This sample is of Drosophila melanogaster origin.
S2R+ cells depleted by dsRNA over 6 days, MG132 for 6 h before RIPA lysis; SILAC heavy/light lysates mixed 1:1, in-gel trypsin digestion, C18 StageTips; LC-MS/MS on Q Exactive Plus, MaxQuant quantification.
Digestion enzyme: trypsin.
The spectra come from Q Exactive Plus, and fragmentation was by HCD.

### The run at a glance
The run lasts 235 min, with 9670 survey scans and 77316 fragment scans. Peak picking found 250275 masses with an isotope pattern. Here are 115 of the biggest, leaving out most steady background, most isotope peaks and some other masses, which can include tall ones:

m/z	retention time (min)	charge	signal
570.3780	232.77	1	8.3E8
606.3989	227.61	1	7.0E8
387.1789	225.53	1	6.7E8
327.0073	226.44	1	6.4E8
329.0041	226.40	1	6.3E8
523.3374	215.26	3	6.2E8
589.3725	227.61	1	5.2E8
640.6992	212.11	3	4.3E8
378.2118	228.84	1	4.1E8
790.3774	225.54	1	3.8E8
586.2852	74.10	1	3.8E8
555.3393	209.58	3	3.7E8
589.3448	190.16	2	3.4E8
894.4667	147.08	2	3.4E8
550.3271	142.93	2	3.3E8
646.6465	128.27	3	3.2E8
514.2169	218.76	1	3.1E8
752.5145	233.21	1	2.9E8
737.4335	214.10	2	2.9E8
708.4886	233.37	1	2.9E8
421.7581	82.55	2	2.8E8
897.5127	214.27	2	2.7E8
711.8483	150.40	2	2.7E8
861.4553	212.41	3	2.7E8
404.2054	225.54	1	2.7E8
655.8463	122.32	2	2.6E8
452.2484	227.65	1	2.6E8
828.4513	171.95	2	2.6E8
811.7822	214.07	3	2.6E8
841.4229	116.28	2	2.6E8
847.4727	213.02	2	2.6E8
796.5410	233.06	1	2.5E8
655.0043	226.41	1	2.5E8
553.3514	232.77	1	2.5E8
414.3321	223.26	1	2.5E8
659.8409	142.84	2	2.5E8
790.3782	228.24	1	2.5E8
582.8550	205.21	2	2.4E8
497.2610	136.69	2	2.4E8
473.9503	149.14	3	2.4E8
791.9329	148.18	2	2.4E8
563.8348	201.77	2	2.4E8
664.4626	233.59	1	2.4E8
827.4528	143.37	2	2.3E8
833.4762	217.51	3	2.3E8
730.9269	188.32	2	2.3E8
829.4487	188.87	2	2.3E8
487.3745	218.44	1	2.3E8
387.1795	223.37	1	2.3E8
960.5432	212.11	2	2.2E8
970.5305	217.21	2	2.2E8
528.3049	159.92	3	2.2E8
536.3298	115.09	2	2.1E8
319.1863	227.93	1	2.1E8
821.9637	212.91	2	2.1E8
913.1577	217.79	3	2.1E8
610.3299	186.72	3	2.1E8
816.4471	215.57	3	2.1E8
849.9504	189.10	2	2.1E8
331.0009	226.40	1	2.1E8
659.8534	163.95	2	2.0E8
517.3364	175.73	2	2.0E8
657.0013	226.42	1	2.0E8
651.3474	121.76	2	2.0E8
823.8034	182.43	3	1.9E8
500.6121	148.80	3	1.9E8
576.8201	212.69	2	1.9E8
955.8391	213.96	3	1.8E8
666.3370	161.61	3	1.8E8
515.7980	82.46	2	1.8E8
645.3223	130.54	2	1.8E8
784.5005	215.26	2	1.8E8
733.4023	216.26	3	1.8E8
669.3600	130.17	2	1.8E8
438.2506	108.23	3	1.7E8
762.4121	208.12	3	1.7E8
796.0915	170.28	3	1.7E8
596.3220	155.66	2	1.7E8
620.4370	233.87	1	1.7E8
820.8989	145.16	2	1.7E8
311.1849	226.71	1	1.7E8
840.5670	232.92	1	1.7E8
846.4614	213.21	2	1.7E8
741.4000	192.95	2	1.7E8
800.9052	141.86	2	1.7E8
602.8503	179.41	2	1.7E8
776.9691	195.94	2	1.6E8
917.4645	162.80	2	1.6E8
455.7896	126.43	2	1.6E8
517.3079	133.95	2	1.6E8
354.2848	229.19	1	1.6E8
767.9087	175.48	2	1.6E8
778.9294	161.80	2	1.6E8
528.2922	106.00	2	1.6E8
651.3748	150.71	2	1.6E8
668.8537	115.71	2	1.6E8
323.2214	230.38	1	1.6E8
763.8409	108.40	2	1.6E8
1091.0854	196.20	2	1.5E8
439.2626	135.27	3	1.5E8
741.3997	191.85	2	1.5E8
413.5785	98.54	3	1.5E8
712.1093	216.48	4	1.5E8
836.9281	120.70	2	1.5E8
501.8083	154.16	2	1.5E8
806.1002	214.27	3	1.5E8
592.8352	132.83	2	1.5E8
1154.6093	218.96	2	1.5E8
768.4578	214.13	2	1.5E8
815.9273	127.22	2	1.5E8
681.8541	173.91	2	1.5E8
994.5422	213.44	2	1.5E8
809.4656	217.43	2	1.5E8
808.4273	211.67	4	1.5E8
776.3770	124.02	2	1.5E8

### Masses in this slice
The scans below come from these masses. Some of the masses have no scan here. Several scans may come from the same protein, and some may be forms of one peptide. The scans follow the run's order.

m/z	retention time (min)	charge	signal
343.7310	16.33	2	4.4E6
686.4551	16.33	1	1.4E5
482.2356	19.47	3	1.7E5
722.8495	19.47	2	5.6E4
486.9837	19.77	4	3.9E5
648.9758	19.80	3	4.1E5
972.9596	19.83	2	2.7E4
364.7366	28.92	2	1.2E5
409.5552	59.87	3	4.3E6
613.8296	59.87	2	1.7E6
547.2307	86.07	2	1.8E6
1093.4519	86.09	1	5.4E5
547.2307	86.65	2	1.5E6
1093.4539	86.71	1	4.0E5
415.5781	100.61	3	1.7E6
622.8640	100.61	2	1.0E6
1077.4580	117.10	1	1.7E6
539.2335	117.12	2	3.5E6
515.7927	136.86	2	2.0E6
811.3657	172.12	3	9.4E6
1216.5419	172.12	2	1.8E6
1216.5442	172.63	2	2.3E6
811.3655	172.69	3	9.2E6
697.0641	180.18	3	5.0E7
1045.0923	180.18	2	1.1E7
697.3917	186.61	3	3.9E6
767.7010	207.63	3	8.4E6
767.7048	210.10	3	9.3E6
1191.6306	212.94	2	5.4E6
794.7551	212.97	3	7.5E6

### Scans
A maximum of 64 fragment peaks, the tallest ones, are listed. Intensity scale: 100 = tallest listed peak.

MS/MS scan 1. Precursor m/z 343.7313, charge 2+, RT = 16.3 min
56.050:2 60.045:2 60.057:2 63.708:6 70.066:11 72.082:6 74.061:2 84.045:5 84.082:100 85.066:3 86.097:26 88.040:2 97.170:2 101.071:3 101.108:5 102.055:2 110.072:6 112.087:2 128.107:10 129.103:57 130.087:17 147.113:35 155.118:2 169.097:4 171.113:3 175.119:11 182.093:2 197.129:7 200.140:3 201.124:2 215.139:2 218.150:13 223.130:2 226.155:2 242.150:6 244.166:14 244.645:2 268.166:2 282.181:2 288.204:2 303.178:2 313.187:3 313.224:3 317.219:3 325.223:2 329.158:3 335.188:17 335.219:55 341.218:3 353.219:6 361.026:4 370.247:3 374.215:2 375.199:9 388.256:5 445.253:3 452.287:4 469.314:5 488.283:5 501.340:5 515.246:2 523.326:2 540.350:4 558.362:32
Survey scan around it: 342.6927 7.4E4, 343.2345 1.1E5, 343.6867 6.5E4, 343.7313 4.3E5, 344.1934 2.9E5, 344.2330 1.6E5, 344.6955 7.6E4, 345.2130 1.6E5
Sequence: KGIAVAK
Probability correct: 99%
Source protein: Tripeptidyl-peptidase 2 (TppII, Q9V6K1)
Interpreted peaks:
  147.11 y1
  218.15 y2
  317.22 y3
  388.26 y4
  501.34 y5
  558.36 y6
  370.25 b4
  469.31 b5
  540.35 b6
  129.10 y1-18
  130.09 y1-17
  200.14 y2-18
  201.12 y2-17
  169.10 b2-17
  282.18 b3-17
  353.22 b4-17
  452.29 b5-17
  226.16 b5-18^2+
  523.33 b6-17
  101.11 a1
  335.22 prec-17^2+
  171.11 internal GI
  242.15 internal GIA
  341.22 internal GIAV
  72.08 immonium V
  84.08 immonium K-17
  86.10 immonium L/I

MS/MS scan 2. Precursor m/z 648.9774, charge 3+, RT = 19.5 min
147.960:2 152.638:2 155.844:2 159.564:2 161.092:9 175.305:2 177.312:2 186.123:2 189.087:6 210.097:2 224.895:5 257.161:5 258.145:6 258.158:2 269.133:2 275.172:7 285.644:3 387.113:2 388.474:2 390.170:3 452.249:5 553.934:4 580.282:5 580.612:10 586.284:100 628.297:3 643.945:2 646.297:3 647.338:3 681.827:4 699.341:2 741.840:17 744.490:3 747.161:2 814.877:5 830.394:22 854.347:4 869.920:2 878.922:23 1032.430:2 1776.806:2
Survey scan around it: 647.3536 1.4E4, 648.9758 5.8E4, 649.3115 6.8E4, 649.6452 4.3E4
Sequence: TSPPEAGESADKQKEDQK
Probability correct: 90%
Source protein: Tripeptidyl-peptidase 2 (TppII, Q9V6K1)
Interpreted peaks:
  275.17 y2
  647.34 y5
  452.25 y7^2+
  681.83 y12^2+
  830.39 y15^2+
  553.93 y15^3+
  878.92 y16^2+
  586.28 y16^3+
  189.09 b2
  257.16 y2-18
  580.28 y10-17^2+
  869.92 y16-18^2+
  161.09 a2
  258.15 a3

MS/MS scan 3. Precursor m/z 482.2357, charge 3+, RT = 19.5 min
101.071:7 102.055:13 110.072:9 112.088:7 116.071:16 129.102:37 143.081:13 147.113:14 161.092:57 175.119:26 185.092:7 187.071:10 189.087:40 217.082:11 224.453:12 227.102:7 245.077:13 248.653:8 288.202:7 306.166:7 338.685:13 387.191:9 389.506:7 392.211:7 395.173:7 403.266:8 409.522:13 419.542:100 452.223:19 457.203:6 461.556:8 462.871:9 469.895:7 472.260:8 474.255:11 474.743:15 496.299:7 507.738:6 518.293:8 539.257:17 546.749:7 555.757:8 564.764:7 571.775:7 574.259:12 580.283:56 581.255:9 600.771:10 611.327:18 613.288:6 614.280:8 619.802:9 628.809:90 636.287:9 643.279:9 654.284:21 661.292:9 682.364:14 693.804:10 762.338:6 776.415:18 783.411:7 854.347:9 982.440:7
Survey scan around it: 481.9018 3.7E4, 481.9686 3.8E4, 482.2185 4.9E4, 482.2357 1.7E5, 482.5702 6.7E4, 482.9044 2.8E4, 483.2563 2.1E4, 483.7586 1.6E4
Sequence: RGSESGSTADAHLR with an M+1 precursor
Probability correct: 90%
Interpreted peaks:
  175.12 y1
  288.20 y2
  496.30 y4
  248.65 y4^2+
  611.33 y5
  306.17 y5^2+
  682.36 y6
  783.41 y7
  392.21 y7^2+
  574.26 b6
  661.29 b7
  762.34 b8
  643.28 b7-18
  102.06 immonium E
  110.07 immonium H
  112.09 immonium R-17

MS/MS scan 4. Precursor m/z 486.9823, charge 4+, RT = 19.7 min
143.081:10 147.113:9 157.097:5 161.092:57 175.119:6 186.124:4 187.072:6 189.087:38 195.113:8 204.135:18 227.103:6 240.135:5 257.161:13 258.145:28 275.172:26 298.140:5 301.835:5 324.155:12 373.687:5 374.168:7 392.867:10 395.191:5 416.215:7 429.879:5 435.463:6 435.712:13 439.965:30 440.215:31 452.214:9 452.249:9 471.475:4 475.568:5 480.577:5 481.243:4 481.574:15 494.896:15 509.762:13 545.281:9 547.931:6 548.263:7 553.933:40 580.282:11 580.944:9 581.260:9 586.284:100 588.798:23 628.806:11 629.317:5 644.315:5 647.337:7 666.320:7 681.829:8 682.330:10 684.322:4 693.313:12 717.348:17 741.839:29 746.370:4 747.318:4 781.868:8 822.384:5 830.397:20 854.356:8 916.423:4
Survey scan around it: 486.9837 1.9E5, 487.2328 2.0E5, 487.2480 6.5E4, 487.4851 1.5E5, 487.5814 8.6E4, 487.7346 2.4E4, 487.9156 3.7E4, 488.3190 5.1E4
The same neutral mass as scan 2, in a different charge state and at about the same time. The peaks in common include scan 2's b2, y2, y5, y7^2+, y12^2+, y15^2+, y15^3+ and y16^3+.
Sequence: TSPPEAGESADKQKEDQK
Probability correct: 99%
Source protein: Tripeptidyl-peptidase 2 (TppII, Q9V6K1)
Interpreted peaks:
  147.11 y1
  275.17 y2
  647.34 y5
  452.25 y7^2+
  301.84 y7^3+
  509.76 y8^2+
  545.28 y9^2+
  588.80 y10^2+
  392.87 y10^3+
  681.83 y12^2+
  717.35 y13^2+
  781.87 y14^2+
  830.40 y15^2+
  553.93 y15^3+
  586.28 y16^3+
  439.97 y16^4+
  189.09 b2
  257.16 y2-18
  580.28 y10-17^2+
  644.32 y11-18^2+
  161.09 a2
  258.15 a3
  187.07 internal GE
  195.11 internal PP
  227.10 internal PE
  298.14 internal PEA
  324.16 internal PPE
  395.19 internal PPEA
  452.21 internal PPEAG
  581.26 internal PPEAGE
  440.22 y16^4+ iso1
  682.33 y12^2+ iso1

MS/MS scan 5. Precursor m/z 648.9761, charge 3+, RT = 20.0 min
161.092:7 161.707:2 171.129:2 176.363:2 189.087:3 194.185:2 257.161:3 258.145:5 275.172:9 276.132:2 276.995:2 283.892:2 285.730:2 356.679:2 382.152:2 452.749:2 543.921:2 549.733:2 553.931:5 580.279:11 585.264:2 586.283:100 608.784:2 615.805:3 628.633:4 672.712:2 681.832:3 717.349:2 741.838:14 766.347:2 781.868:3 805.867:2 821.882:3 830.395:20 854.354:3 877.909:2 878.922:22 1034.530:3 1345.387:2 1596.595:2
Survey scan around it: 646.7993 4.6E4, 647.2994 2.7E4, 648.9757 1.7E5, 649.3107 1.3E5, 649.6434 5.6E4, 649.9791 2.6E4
Same precursor as scan 2 and at about the same time. Recurring here: that scan's b2, y2, y12^2+, y15^2+, y15^3+, y16^2+ and y16^3+.
Sequence: TSPPEAGESADKQKEDQK
Probability correct: 90%
Source protein: Tripeptidyl-peptidase 2 (TppII, Q9V6K1)
Interpreted peaks:
  275.17 y2
  681.83 y12^2+
  717.35 y13^2+
  781.87 y14^2+
  830.40 y15^2+
  553.93 y15^3+
  878.92 y16^2+
  586.28 y16^3+
  189.09 b2
  257.16 y2-18
  580.28 y10-17^2+
  821.88 y15-17^2+
  161.09 a2
  258.15 a3

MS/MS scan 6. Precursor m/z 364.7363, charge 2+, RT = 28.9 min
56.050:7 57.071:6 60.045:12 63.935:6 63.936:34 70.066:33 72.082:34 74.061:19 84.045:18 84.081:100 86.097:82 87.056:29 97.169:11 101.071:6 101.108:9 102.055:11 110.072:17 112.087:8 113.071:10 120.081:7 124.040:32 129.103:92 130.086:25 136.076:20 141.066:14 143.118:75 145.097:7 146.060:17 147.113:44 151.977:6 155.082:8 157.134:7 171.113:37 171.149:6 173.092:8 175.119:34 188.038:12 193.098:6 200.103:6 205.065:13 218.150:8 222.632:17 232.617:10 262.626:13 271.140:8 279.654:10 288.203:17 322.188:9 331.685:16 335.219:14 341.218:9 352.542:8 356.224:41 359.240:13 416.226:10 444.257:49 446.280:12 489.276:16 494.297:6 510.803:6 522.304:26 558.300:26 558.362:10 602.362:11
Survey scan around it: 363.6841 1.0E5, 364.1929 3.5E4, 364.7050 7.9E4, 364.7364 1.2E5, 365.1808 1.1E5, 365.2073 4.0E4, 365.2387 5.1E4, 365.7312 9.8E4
Sequence: GLLNIAK
Probability correct: 35%
Interpreted peaks:
  147.11 y1
  218.15 y2
  558.36 y5
  171.11 b2
  129.10 y1-18
  130.09 y1-17
  494.30 b5-17
  143.12 a2
  356.22 prec-17^2+
  341.22 internal LLN
  84.08 immonium K-17
  86.10 immonium L/I
  87.06 immonium N
  101.11 immonium K

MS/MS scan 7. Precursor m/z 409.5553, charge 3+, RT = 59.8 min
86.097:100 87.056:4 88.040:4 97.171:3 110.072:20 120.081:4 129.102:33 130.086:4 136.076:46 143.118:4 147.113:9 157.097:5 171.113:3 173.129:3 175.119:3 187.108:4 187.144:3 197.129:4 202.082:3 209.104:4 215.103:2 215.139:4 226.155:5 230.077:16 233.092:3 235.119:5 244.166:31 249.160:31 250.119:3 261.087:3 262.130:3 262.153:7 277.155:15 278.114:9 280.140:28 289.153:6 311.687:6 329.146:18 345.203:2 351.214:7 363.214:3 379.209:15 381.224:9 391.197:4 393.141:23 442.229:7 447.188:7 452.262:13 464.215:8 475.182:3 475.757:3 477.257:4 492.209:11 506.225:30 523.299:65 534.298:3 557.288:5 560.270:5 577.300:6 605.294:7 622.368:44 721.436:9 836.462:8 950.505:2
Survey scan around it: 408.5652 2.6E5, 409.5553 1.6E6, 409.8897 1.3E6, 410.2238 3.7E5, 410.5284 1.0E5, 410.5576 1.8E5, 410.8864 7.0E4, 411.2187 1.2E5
Sequence: IYNDVVAAHPK
Probability correct: 99%
Source protein: Tripeptidyl-peptidase 2 (TppII, Q9V6K1)
Interpreted peaks:
  147.11 y1
  244.17 y2
  381.22 y3
  452.26 y4
  523.30 y5
  262.15 y5^2+
  622.37 y6
  311.69 y6^2+
  721.44 y7
  836.46 y8
  950.51 y9
  475.76 y9^2+
  557.29 y10^2+
  277.16 b2
  391.20 b3
  506.23 b4
  605.29 b5
  129.10 y1-18
  130.09 y1-17
  226.16 y2-18
  363.21 y3-18
  249.16 a2
  577.30 a5
  143.12 internal VA-28
  171.11 internal VA
  187.11 internal DV-28
  202.08 internal ND-28
  209.10 internal AH
  215.10 internal DV
  230.08 internal ND
  235.12 internal HP
  250.12 internal YN-28
  278.11 internal YN
  280.14 internal AAH
  329.15 internal NDV
  379.21 internal VAAH
  393.14 internal YND
  492.21 internal YNDV
  86.10 immonium L/I
  87.06 immonium N
  88.04 immonium D
  110.07 immonium H
  136.08 immonium Y

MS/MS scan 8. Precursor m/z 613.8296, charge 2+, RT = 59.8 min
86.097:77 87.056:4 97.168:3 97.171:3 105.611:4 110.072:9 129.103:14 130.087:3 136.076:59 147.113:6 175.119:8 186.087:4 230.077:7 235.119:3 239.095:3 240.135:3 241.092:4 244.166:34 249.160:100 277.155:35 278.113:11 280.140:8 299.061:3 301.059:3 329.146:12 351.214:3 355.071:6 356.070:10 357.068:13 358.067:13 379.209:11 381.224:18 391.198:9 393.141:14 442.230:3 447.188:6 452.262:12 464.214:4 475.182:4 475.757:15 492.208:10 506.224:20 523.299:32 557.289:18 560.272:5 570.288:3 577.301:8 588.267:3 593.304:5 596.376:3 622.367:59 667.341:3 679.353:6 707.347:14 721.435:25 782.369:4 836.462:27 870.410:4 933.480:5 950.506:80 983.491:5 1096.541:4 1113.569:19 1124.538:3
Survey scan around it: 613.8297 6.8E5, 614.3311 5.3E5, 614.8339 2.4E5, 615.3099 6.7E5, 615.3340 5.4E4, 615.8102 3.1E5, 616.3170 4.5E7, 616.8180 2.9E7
Same neutral mass as scan 7, in a different charge state and at about the same time. Recurring here: that scan's y4, y5, y6, y7, y8, y9, y9^2+ and y10^2+.
Sequence: IYNDVVAAHPK
Probability correct: 99%
Source protein: Tripeptidyl-peptidase 2 (TppII, Q9V6K1)
Interpreted peaks:
  147.11 y1
  244.17 y2
  381.22 y3
  452.26 y4
  523.30 y5
  622.37 y6
  721.44 y7
  836.46 y8
  950.51 y9
  475.76 y9^2+
  1113.57 y10
  557.29 y10^2+
  277.16 b2
  391.20 b3
  506.22 b4
  983.49 b9
  129.10 y1-18
  130.09 y1-17
  933.48 y9-17
  1096.54 y10-17
  588.27 b5-17
  249.16 a2
  230.08 internal ND
  235.12 internal HP
  278.11 internal YN
  280.14 internal AAH
  329.15 internal NDV
  379.21 internal VAAH
  393.14 internal YND
  492.21 internal YNDV
  86.10 immonium L/I
  87.06 immonium N
  110.07 immonium H
  136.08 immonium Y

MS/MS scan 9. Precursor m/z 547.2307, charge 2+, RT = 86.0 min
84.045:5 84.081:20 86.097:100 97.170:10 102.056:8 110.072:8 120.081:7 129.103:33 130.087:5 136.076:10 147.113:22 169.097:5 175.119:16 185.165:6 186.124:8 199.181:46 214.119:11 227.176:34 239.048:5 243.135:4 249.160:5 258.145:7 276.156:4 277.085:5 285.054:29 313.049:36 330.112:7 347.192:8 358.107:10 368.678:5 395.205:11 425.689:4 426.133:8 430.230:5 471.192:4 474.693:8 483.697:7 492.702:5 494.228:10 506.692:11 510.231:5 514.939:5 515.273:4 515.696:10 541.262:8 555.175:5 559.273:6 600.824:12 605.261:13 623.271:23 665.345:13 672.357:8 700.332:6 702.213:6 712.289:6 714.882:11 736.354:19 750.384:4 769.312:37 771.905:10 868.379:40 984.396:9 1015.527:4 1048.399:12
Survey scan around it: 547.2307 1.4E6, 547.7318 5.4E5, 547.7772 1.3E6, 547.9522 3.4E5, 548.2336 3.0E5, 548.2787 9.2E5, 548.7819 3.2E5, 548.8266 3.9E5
Sequence: C(nem)ELEM(ox)AEK
Probability correct: 99%
Source protein: Tripeptidyl-peptidase 2 (TppII, Q9V6K1)
Interpreted peaks:
  147.11 y1
  276.16 y2
  347.19 y3
  494.23 y4
  623.27 y5
  736.35 y6
  368.68 y6^2+
  358.11 b2
  471.19 b3
  129.10 y1-18
  130.09 y1-17
  258.15 y2-18
  430.23 y4-64
  559.27 y5-64
  605.26 y5-18
  672.36 y6-64
  330.11 a2
  84.05 immonium E-18
  84.08 immonium K-17
  86.10 immonium L/I
  102.06 immonium E
Probable second peptide in the scan: LLVGSDDYGR, charge 2, m/z 547.78; its peaks: y1 175.12, b2 227.18, y3 395.21, y4 510.23, y6 712.29, y7 769.31, y8 868.38

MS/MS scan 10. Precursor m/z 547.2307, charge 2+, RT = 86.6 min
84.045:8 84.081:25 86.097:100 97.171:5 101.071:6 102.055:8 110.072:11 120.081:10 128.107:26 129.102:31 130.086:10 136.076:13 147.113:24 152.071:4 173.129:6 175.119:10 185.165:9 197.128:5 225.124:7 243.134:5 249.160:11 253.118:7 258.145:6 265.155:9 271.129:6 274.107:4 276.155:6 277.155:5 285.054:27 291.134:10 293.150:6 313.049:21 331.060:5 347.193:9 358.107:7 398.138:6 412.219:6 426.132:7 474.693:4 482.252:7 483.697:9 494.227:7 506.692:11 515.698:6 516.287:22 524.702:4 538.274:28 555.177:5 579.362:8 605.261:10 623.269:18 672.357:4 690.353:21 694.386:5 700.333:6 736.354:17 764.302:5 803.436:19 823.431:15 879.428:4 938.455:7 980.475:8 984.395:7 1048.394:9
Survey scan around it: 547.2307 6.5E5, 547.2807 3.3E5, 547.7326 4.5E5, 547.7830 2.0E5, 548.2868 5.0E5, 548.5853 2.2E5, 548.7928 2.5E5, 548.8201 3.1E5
Same precursor as scan 9. Shared peaks include that scan's b2, y1, y2, y3, y4, y5 and y6.
Sequence: C(nem)ELEM(ox)AEK
Probability correct: 99%
Source protein: Tripeptidyl-peptidase 2 (TppII, Q9V6K1)
Interpreted peaks:
  147.11 y1
  276.16 y2
  347.19 y3
  494.23 y4
  623.27 y5
  736.35 y6
  358.11 b2
  129.10 y1-18
  130.09 y1-17
  258.15 y2-18
  605.26 y5-18
  672.36 y6-64
  84.05 immonium E-18
  84.08 immonium K-17
  86.10 immonium L/I
  102.06 immonium E

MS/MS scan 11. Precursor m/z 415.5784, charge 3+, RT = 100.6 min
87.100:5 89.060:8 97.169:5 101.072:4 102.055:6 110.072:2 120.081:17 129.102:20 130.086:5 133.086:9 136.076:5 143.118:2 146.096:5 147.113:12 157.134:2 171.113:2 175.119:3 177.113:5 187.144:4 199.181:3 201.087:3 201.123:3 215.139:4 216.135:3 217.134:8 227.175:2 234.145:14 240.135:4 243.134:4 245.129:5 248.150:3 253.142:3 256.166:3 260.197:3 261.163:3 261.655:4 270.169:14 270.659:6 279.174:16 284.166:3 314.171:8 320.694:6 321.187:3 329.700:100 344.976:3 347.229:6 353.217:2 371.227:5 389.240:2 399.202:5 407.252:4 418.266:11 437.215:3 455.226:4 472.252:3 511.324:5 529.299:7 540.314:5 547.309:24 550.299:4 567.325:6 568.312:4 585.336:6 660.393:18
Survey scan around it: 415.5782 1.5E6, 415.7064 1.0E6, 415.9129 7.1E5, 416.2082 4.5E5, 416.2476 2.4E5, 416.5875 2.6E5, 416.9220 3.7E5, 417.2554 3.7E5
Sequence: QKNTLIEALSK
Probability correct: 99%
Source protein: Tripeptidyl-peptidase 2 (TppII, Q9V6K1)
Interpreted peaks:
  147.11 y1
  234.15 y2
  347.23 y3
  418.27 y4
  547.31 y5
  660.39 y6
  472.25 b4
  585.34 b5
  129.10 y1-18
  130.09 y1-17
  216.14 y2-18
  201.12 y4-17^2+
  529.30 y5-18
  240.14 b2-17
  120.08 b2-18^2+
  455.23 b4-17
  567.33 b5-18
  568.31 b5-17
  284.17 b5-18^2+
  101.07 a1
  314.17 internal IEA
  102.06 immonium E

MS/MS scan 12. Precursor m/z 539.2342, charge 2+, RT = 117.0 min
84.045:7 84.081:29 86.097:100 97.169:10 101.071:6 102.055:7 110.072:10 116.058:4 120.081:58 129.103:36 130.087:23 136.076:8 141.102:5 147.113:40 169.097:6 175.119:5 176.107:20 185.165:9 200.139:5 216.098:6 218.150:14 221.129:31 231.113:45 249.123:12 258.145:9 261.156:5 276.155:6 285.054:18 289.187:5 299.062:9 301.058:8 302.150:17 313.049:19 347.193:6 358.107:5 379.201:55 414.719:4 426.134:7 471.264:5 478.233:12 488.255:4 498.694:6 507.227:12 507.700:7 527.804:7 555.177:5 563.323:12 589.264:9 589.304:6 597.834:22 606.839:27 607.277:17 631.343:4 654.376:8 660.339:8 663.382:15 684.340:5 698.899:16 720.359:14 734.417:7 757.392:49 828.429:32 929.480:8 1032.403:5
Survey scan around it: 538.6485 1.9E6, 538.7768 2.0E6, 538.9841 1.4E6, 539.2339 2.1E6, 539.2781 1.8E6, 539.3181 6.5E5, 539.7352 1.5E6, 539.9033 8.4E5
Against scan 9, this peptide measures about 15.99 Da lighter. The peaks in common include scan 9's b2, y1, y2 and y3. Shifted by that mass: scan 9's y4 to 478.23, y5 to 607.28, y6 to 720.36.
Sequence: C(nem)ELEMAEK
Probability correct: 99%
Source protein: Tripeptidyl-peptidase 2 (TppII, Q9V6K1)
Interpreted peaks:
  147.11 y1
  276.16 y2
  347.19 y3
  478.23 y4
  607.28 y5
  720.36 y6
  358.11 b2
  129.10 y1-18
  130.09 y1-17
  258.15 y2-18
  589.26 y5-18
  84.05 immonium E-18
  84.08 immonium K-17
  86.10 immonium L/I
  102.06 immonium E
Probable second peptide in the scan: FTAPATC(nem)LK, charge 2, m/z 538.78; its peaks: b2 249.12, y3 488.26, y4 589.30, y5 660.34, y6 757.39, y7 828.43, y8 929.48

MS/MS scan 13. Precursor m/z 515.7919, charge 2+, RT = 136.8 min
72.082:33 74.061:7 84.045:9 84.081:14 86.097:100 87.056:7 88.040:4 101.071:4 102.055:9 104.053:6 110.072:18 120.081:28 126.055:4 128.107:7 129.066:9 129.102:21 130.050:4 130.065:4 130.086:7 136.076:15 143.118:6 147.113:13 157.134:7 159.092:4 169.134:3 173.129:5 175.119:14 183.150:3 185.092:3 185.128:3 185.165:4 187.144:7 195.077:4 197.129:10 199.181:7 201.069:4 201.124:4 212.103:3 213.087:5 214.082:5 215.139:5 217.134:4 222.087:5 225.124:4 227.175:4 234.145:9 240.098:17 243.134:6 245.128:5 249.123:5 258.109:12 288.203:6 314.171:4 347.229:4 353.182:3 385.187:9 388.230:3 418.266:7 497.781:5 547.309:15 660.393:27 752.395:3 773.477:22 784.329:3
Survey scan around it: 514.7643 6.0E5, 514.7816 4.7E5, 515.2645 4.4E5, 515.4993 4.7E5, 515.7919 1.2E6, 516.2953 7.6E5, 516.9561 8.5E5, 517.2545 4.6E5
Compared with scan 11, this peptide measures about 214.14 Da lighter. Recurring here: that scan's y1, y2, y3, y4, y5 and y6. Moved by the same mass: scan 11's b4 to 258.11 (b2 here).
Sequence: (ac)-NTLIEALSK
Probability correct: 85%
Source protein: Tripeptidyl-peptidase 2 (TppII, Q9V6K1)
Interpreted peaks:
  147.11 y1
  234.15 y2
  347.23 y3
  418.27 y4
  547.31 y5
  660.39 y6
  773.48 y7
  258.11 b2
  129.10 y1-18
  130.09 y1-17
  201.12 y4-17^2+
  240.10 b2-18
  353.18 b3-18
  129.07 a1
  157.13 internal AL-28
  185.13 internal AL
  187.14 internal TL-28
  197.13 internal TL-18
  199.18 internal LI-28
  215.14 internal TL
  225.12 internal IE-18
  227.18 internal LI
  243.13 internal IE
  314.17 internal IEA
  74.06 immonium T
  84.05 immonium E-18
  84.08 immonium K-17
  86.10 immonium L/I
  87.06 immonium N
  102.06 immonium E

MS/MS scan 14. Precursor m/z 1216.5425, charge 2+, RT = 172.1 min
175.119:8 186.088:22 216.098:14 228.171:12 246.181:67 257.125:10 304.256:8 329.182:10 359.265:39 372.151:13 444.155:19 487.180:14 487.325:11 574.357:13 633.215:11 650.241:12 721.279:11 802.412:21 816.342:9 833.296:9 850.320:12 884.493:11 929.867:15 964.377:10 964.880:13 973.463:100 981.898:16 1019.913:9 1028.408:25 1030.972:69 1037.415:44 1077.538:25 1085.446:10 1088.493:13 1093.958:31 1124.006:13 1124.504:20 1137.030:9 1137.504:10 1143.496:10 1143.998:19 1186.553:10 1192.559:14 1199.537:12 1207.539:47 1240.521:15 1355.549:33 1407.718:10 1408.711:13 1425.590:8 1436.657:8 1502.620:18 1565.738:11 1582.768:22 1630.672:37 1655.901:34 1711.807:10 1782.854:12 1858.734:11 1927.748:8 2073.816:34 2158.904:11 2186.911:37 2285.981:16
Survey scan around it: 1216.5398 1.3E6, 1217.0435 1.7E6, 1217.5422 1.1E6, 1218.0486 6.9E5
Sequence: ANADDYAESFRDFQC(nem)SQIVK
Probability correct: 99%
Source protein: Tripeptidyl-peptidase 2 (TppII, Q9V6K1)
Interpreted peaks:
  246.18 y2
  359.27 y3
  487.33 y4
  574.36 y5
  802.41 y6
  1077.54 y8
  1192.56 y9
  1582.77 y12
  1711.81 y13
  1782.85 y14
  973.46 y15^2+
  1030.97 y16^2+
  1088.49 y17^2+
  1124.01 y18^2+
  186.09 b2
  257.13 b3
  372.15 b4
  487.18 b5
  650.24 b6
  721.28 b7
  850.32 b8
  1240.52 b11
  1355.55 b12
  1502.62 b13
  1630.67 b14
  1858.73 b15
  929.87 b15^2+
  2073.82 b17
  1037.42 b17^2+
  2186.91 b18
  1093.96 b18^2+
  2285.98 b19
  1143.50 b19^2+
  228.17 y2-18
  1565.74 y12-17
  633.22 b6-17
  833.30 b8-17
  1927.75 b16-18
  964.38 b16-18^2+
  964.88 b16-17^2+
  1028.41 b17-18^2+
  1085.45 b18-17^2+
  2158.90 a18
  1207.54 prec-18^2+
  216.10 internal SQ
  329.18 internal SQI
  444.16 internal QC(nem)S
  1124.50 y18^2+ iso1
  1144.00 b19^2+ iso1

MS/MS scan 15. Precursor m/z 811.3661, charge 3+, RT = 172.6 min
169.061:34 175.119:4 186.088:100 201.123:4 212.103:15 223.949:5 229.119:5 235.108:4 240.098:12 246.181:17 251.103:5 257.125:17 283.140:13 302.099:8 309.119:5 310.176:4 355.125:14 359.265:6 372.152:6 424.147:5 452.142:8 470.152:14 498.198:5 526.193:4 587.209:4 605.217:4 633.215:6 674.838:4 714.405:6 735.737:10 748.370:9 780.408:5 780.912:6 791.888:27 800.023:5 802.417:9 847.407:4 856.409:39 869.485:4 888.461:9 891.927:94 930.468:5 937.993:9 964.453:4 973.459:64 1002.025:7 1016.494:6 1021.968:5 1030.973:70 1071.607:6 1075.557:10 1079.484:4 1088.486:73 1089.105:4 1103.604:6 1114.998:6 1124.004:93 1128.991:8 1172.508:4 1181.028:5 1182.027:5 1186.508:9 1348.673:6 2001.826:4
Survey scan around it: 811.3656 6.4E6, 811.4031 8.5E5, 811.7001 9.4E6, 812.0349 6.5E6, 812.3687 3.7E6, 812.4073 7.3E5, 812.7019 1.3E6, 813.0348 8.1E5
Same neutral mass as scan 14, at another charge. Shared peaks include scan 14's b4, y2, y3, y6, y15^2+, y16^2+, y17^2+ and y18^2+.
Sequence: ANADDYAESFRDFQC(nem)SQIVK
Probability correct: 99%
Source protein: Tripeptidyl-peptidase 2 (TppII, Q9V6K1)
Interpreted peaks:
  246.18 y2
  359.27 y3
  802.42 y6
  930.47 y7
  1348.67 y10
  674.84 y10^2+
  748.37 y11^2+
  791.89 y12^2+
  856.41 y13^2+
  891.93 y14^2+
  973.46 y15^2+
  1030.97 y16^2+
  1088.49 y17^2+
  1124.00 y18^2+
  1181.03 y19^2+
  186.09 b2
  257.13 b3
  372.15 b4
  847.41 y13-18^2+
  964.45 y15-18^2+
  1021.97 y16-18^2+
  1079.48 y17-18^2+
  1115.00 y18-18^2+
  1172.51 y19-17^2+
  169.06 b2-17
  240.10 b3-17
  355.13 b4-17
  470.15 b5-17
  633.22 b6-17
  235.11 internal YA
  302.10 internal ADD

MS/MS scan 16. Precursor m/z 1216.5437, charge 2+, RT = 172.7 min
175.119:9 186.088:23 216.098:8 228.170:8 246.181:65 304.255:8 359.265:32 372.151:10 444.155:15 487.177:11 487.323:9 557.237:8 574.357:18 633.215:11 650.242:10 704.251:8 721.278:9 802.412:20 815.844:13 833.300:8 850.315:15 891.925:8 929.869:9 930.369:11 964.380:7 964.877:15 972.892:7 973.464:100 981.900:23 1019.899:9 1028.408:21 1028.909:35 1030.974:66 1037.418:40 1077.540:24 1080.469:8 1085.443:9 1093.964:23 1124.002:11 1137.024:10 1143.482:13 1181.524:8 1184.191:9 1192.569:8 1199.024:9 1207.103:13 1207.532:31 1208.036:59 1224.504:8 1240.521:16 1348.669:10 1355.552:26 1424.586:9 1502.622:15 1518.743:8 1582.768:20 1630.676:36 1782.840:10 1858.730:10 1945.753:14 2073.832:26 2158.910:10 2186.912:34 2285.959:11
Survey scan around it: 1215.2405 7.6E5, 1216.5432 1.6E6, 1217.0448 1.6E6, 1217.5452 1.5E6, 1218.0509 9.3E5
Same precursor as scan 14. Recurring here: that scan's y6, y8, y9, y12, y14, y15^2+, y16^2+ and y18^2+.
Sequence: ANADDYAESFRDFQC(nem)SQIVK
Probability correct: 99%
Source protein: Tripeptidyl-peptidase 2 (TppII, Q9V6K1)
Interpreted peaks:
  246.18 y2
  359.27 y3
  487.32 y4
  574.36 y5
  802.41 y6
  1077.54 y8
  1192.57 y9
  1348.67 y10
  1582.77 y12
  1782.84 y14
  891.93 y14^2+
  973.46 y15^2+
  1030.97 y16^2+
  1124.00 y18^2+
  186.09 b2
  372.15 b4
  487.18 b5
  650.24 b6
  721.28 b7
  850.32 b8
  1240.52 b11
  1355.55 b12
  1502.62 b13
  1630.68 b14
  815.84 b14^2+
  1858.73 b15
  929.87 b15^2+
  1945.75 b16
  2073.83 b17
  1037.42 b17^2+
  2186.91 b18
  1093.96 b18^2+
  2285.96 b19
  1143.48 b19^2+
  228.17 y2-18
  633.22 b6-17
  704.25 b7-17
  833.30 b8-17
  964.38 b16-18^2+
  964.88 b16-17^2+
  1028.41 b17-18^2+
  1028.91 b17-17^2+
  1085.44 b18-17^2+
  2158.91 a18
  1207.53 prec-18^2+
  1208.04 prec-17^2+
  216.10 internal SQ
  444.16 internal QC(nem)S
  557.24 internal C(nem)SQI
  930.37 b15^2+ iso1

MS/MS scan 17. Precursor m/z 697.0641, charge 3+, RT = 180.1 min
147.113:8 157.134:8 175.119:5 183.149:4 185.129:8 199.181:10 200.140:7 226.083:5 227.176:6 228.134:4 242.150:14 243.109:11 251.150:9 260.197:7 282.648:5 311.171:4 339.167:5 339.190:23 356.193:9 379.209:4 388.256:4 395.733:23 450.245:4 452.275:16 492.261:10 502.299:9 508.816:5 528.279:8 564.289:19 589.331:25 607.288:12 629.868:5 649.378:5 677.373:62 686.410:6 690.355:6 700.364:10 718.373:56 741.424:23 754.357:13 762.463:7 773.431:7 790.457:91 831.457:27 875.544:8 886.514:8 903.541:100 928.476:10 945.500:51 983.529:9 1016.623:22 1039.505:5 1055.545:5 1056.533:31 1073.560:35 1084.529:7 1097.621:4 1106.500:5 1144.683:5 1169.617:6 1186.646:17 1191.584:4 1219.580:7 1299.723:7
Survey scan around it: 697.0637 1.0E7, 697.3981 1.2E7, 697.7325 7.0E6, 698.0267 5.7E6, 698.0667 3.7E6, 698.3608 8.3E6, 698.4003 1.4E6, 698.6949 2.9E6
Sequence: HLQANLLLIQNIESNQLK
Probability correct: 99%
Source protein: Tripeptidyl-peptidase 2 (TppII, Q9V6K1)
Interpreted peaks:
  147.11 y1
  260.20 y2
  388.26 y3
  502.30 y4
  589.33 y5
  718.37 y6
  831.46 y7
  945.50 y8
  1073.56 y9
  1186.65 y10
  1299.72 y11
  251.15 b2
  379.21 b3
  450.25 b4
  564.29 b5
  282.65 b5^2+
  677.37 b6
  339.19 b6^2+
  790.46 b7
  395.73 b7^2+
  903.54 b8
  452.28 b8^2+
  1016.62 b9
  508.82 b9^2+
  1144.68 b10
  629.87 b11^2+
  686.41 b12^2+
  700.36 y6-18
  928.48 y8-17
  1055.55 y9-18
  1056.53 y9-17
  528.28 y9-18^2+
  1169.62 y10-17
  773.43 b7-17
  886.51 b8-17
  649.38 a6
  762.46 a7
  875.54 a8
  199.18 internal LL-28
  200.14 internal NL-28
  227.18 internal LL
  228.13 internal NL
  242.15 internal LQ
  243.11 internal QN
  356.19 internal IQN

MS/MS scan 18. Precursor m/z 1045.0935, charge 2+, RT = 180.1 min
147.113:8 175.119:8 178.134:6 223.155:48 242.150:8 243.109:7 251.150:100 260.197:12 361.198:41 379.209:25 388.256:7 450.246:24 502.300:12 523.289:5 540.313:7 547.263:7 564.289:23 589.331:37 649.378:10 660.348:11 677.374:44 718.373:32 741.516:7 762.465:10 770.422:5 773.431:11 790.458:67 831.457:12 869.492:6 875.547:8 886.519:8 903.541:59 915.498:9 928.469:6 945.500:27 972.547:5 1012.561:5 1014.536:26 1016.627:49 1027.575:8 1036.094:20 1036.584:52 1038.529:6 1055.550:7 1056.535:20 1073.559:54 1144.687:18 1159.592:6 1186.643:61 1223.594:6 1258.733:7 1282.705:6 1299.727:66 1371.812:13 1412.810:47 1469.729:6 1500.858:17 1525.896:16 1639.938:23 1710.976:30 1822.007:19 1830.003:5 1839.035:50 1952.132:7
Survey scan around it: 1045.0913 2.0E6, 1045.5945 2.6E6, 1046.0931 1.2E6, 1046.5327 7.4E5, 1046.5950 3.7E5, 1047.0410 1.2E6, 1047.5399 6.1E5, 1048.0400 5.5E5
Same neutral mass as scan 17, at another charge and at about the same time. The peaks in common include that scan's y4, y5, y6, y7, y8, y9, y10 and y11.
Sequence: HLQANLLLIQNIESNQLK
Probability correct: 99%
Source protein: Tripeptidyl-peptidase 2 (TppII, Q9V6K1)
Interpreted peaks:
  147.11 y1
  260.20 y2
  388.26 y3
  502.30 y4
  589.33 y5
  718.37 y6
  831.46 y7
  945.50 y8
  1073.56 y9
  1186.64 y10
  1299.73 y11
  1412.81 y12
  1525.90 y13
  1639.94 y14
  1710.98 y15
  1839.04 y16
  1952.13 y17
  251.15 b2
  379.21 b3
  450.25 b4
  564.29 b5
  677.37 b6
  790.46 b7
  903.54 b8
  1016.63 b9
  1144.69 b10
  1258.73 b11
  1371.81 b12
  1500.86 b13
  1830.00 b16
  915.50 b16^2+
  928.47 y8-17
  1055.55 y9-18
  1056.54 y9-17
  1282.71 y11-17
  1822.01 y16-17
  361.20 b3-18
  547.26 b5-17
  660.35 b6-17
  773.43 b7-17
  886.52 b8-17
  223.16 a2
  649.38 a6
  762.47 a7
  875.55 a8
  1036.09 prec-18^2+
  1036.58 prec-17^2+
  242.15 internal LQ
  243.11 internal QN

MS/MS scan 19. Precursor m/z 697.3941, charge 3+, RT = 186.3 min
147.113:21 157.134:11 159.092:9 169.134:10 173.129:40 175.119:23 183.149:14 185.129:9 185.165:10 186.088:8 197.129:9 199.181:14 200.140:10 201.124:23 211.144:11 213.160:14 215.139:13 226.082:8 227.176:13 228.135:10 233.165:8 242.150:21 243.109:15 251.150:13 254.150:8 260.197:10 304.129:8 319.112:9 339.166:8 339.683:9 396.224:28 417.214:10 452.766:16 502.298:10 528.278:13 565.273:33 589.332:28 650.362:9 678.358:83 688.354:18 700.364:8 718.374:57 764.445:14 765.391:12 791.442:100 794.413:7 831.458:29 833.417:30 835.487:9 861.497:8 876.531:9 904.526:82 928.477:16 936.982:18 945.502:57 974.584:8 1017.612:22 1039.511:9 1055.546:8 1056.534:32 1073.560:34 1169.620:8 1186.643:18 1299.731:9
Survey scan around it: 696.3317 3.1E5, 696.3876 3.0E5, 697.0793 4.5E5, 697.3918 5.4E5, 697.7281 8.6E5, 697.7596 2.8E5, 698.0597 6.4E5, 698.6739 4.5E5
Relative to scan 18, this peptide measures about 0.99 Da heavier. Recurring here: that scan's y4, y5, y6, y7, y8, y9, y10 and y11. Moved by the same mass: that scan's b5 to 565.27, b6 to 678.36, b7 to 791.44, b8 to 904.53, b9 to 1017.61.
Sequence: HLQAN(deam)LLLIQNIESNQLK
Probability correct: 50%
Not ruled out: HLQ(deam)ANLLLIQNIESNQLK, 45%
Localization is not certain.
Source protein: Tripeptidyl-peptidase 2 (TppII, Q9V6K1)
Interpreted peaks (best match):
  147.11 y1
  260.20 y2
  502.30 y4
  589.33 y5
  718.37 y6
  831.46 y7
  945.50 y8
  1073.56 y9
  1186.64 y10
  1299.73 y11
  650.36 y11^2+
  251.15 b2
  565.27 b5
  678.36 b6
  339.68 b6^2+
  791.44 b7
  396.22 b7^2+
  904.53 b8
  452.77 b8^2+
  1017.61 b9
  700.36 y6-18
  928.48 y8-17
  1055.55 y9-18
  1056.53 y9-17
  528.28 y9-18^2+
  1169.62 y10-17
  876.53 a8
  199.18 internal LL-28
  200.14 internal NI-28
  227.18 internal LL
  228.14 internal NI
  242.15 internal LQ
  243.11 internal QN

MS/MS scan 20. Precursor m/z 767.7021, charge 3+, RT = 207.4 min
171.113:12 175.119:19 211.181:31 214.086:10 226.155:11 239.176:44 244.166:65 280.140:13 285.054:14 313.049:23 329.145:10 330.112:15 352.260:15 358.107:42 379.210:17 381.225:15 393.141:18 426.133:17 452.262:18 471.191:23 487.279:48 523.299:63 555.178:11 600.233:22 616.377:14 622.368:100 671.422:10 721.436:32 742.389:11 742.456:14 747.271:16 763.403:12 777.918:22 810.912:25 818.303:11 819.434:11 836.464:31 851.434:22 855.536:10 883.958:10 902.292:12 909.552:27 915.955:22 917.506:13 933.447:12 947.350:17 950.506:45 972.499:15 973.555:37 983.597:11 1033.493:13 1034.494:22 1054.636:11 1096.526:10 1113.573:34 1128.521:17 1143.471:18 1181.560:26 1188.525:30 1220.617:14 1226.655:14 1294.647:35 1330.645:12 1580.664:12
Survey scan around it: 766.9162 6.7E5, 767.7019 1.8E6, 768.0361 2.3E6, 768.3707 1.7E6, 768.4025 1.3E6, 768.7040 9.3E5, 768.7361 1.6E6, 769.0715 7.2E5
Against scan 9, the neutral mass is about 1207.64 Da heavier. Shared peaks include that scan's b2 and b3. Shifted by that mass, divided by the ion's charge: that scan's y6^2+ to 972.50 (y17^2+ here).
Sequence: C(nem)ELEM(ox)AEKIYNDVVAAHPK
Probability correct: 99%
Source protein: Tripeptidyl-peptidase 2 (TppII, Q9V6K1)
Interpreted peaks:
  244.17 y2
  381.23 y3
  452.26 y4
  523.30 y5
  622.37 y6
  721.44 y7
  836.46 y8
  950.51 y9
  1113.57 y10
  1226.66 y11
  777.92 y14^2+
  851.43 y15^2+
  915.96 y16^2+
  972.50 y17^2+
  358.11 b2
  471.19 b3
  600.23 b4
  747.27 b5
  818.30 b6
  947.35 b7
  1188.53 b9
  1580.66 b12
  226.16 y2-18
  819.43 y8-17
  883.96 y16-64^2+
  330.11 a2
  171.11 internal VA
  280.14 internal AAH
  329.15 internal NDV
  379.21 internal VAAH
  393.14 internal YND

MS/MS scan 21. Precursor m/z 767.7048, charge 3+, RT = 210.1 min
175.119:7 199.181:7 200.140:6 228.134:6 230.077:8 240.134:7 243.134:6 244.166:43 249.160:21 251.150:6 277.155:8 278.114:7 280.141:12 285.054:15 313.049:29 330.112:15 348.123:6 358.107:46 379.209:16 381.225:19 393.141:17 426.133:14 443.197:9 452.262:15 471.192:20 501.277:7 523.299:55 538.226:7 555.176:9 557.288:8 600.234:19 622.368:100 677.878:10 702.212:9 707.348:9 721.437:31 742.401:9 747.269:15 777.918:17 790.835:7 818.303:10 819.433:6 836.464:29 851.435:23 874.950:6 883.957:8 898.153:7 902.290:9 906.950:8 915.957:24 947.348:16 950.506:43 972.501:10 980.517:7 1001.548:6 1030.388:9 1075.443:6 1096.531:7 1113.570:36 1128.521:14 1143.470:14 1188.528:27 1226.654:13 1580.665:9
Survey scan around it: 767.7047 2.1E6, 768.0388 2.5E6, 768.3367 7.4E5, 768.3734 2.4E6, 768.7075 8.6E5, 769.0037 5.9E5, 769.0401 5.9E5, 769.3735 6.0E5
The same precursor as scan 20, but 3 min later. The peaks in common include scan 20's y8, y9, y10, y11, y14^2+, y15^2+, y16^2+ and y17^2+.
Sequence: C(nem)ELEM(ox)AEKIYNDVVAAHPK
Probability correct: 99%
Source protein: Tripeptidyl-peptidase 2 (TppII, Q9V6K1)
Interpreted peaks:
  244.17 y2
  381.23 y3
  452.26 y4
  523.30 y5
  622.37 y6
  721.44 y7
  836.46 y8
  950.51 y9
  1113.57 y10
  557.29 y10^2+
  1226.65 y11
  677.88 y12^2+
  742.40 y13^2+
  777.92 y14^2+
  851.44 y15^2+
  915.96 y16^2+
  972.50 y17^2+
  358.11 b2
  471.19 b3
  600.23 b4
  747.27 b5
  818.30 b6
  947.35 b7
  1075.44 b8
  538.23 b8^2+
  1188.53 b9
  1580.67 b12
  790.84 b12^2+
  819.43 y8-17
  883.96 y16-64^2+
  906.95 y16-18^2+
  330.11 a2
  443.20 a3
  230.08 internal ND
  243.13 internal EL
  249.16 internal IY-28
  277.16 internal IY
  278.11 internal YN
  280.14 internal AAH
  348.12 internal EM(ox)A
  379.21 internal VAAH
  393.14 internal YND

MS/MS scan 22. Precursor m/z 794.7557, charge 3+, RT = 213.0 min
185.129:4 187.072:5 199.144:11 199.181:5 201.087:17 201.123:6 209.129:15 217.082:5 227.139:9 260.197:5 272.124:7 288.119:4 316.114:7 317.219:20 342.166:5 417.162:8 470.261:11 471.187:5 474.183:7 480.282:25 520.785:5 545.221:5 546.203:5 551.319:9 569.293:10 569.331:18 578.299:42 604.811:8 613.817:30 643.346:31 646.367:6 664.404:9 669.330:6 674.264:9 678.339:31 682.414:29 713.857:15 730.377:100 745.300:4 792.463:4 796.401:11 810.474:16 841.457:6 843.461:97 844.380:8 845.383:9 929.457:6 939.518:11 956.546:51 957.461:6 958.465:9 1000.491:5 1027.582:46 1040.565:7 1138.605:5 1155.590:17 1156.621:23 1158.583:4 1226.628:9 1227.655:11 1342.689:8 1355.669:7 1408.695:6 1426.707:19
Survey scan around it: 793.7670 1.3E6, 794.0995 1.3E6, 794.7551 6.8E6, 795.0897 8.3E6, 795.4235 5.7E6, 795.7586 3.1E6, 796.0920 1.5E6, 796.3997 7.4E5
Sequence: no confident match

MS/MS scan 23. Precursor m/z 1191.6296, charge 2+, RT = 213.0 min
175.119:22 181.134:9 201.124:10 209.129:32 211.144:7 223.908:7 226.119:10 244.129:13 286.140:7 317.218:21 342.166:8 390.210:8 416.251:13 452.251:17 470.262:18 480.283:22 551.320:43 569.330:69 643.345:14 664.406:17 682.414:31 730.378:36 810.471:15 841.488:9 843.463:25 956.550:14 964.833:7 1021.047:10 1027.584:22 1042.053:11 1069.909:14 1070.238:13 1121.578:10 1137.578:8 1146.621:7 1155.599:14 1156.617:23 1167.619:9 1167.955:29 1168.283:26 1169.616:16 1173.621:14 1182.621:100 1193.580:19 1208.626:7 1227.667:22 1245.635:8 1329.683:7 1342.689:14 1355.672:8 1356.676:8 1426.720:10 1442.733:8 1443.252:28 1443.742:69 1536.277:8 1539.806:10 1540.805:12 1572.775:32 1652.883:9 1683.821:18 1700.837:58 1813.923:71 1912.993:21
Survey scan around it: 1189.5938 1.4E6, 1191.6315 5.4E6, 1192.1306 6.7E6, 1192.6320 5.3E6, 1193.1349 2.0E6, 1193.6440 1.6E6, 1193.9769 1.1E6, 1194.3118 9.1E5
Sequence: unidentified

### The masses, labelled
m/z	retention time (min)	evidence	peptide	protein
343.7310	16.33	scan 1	KGIAVAK	TppII
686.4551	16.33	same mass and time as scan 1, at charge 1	KGIAVAK	TppII
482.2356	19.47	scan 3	RGSESGSTADAHLR with an M+1 precursor	-
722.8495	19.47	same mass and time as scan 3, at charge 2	RGSESGSTADAHLR with an M+1 precursor	-
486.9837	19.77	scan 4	TSPPEAGESADKQKEDQK	TppII
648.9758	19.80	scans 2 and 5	TSPPEAGESADKQKEDQK	TppII
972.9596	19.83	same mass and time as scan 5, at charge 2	TSPPEAGESADKQKEDQK	TppII
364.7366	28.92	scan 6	GLLNIAK (only a guess)	-
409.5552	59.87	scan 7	IYNDVVAAHPK	TppII
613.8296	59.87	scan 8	IYNDVVAAHPK	TppII
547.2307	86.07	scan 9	C(nem)ELEM(ox)AEK	TppII
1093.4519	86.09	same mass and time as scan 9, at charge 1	C(nem)ELEM(ox)AEK	TppII
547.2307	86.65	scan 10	C(nem)ELEM(ox)AEK	TppII
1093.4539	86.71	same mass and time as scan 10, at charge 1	C(nem)ELEM(ox)AEK	TppII
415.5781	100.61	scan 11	QKNTLIEALSK	TppII
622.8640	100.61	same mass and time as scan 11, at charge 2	QKNTLIEALSK	TppII
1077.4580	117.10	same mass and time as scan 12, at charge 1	C(nem)ELEMAEK	TppII
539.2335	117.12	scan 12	C(nem)ELEMAEK	TppII
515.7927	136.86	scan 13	(ac)-NTLIEALSK	TppII
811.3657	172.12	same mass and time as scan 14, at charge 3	ANADDYAESFRDFQC(nem)SQIVK	TppII
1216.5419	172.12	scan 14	ANADDYAESFRDFQC(nem)SQIVK	TppII
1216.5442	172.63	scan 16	ANADDYAESFRDFQC(nem)SQIVK	TppII
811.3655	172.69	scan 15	ANADDYAESFRDFQC(nem)SQIVK	TppII
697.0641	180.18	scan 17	HLQANLLLIQNIESNQLK	TppII
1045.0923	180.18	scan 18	HLQANLLLIQNIESNQLK	TppII
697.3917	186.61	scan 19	HLQAN(deam)LLLIQNIESNQLK (site uncertain)	TppII
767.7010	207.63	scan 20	C(nem)ELEM(ox)AEKIYNDVVAAHPK	TppII
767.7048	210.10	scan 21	C(nem)ELEM(ox)AEKIYNDVVAAHPK	TppII
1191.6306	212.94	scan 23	unknown	-
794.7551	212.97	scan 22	unknown	-

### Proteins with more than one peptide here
- Scans 1, 2, 4, 5, 7, 8, 9, 10, 11, 12, 13, 14, 15, 16, 17, 18, 19, 20 and 21: 9 peptides of Tripeptidyl-peptidase 2 (TppII, Q9V6K1). These scans cover residues 1188-1244, 1257-1274 and 1323-1340 of its 1441 residues.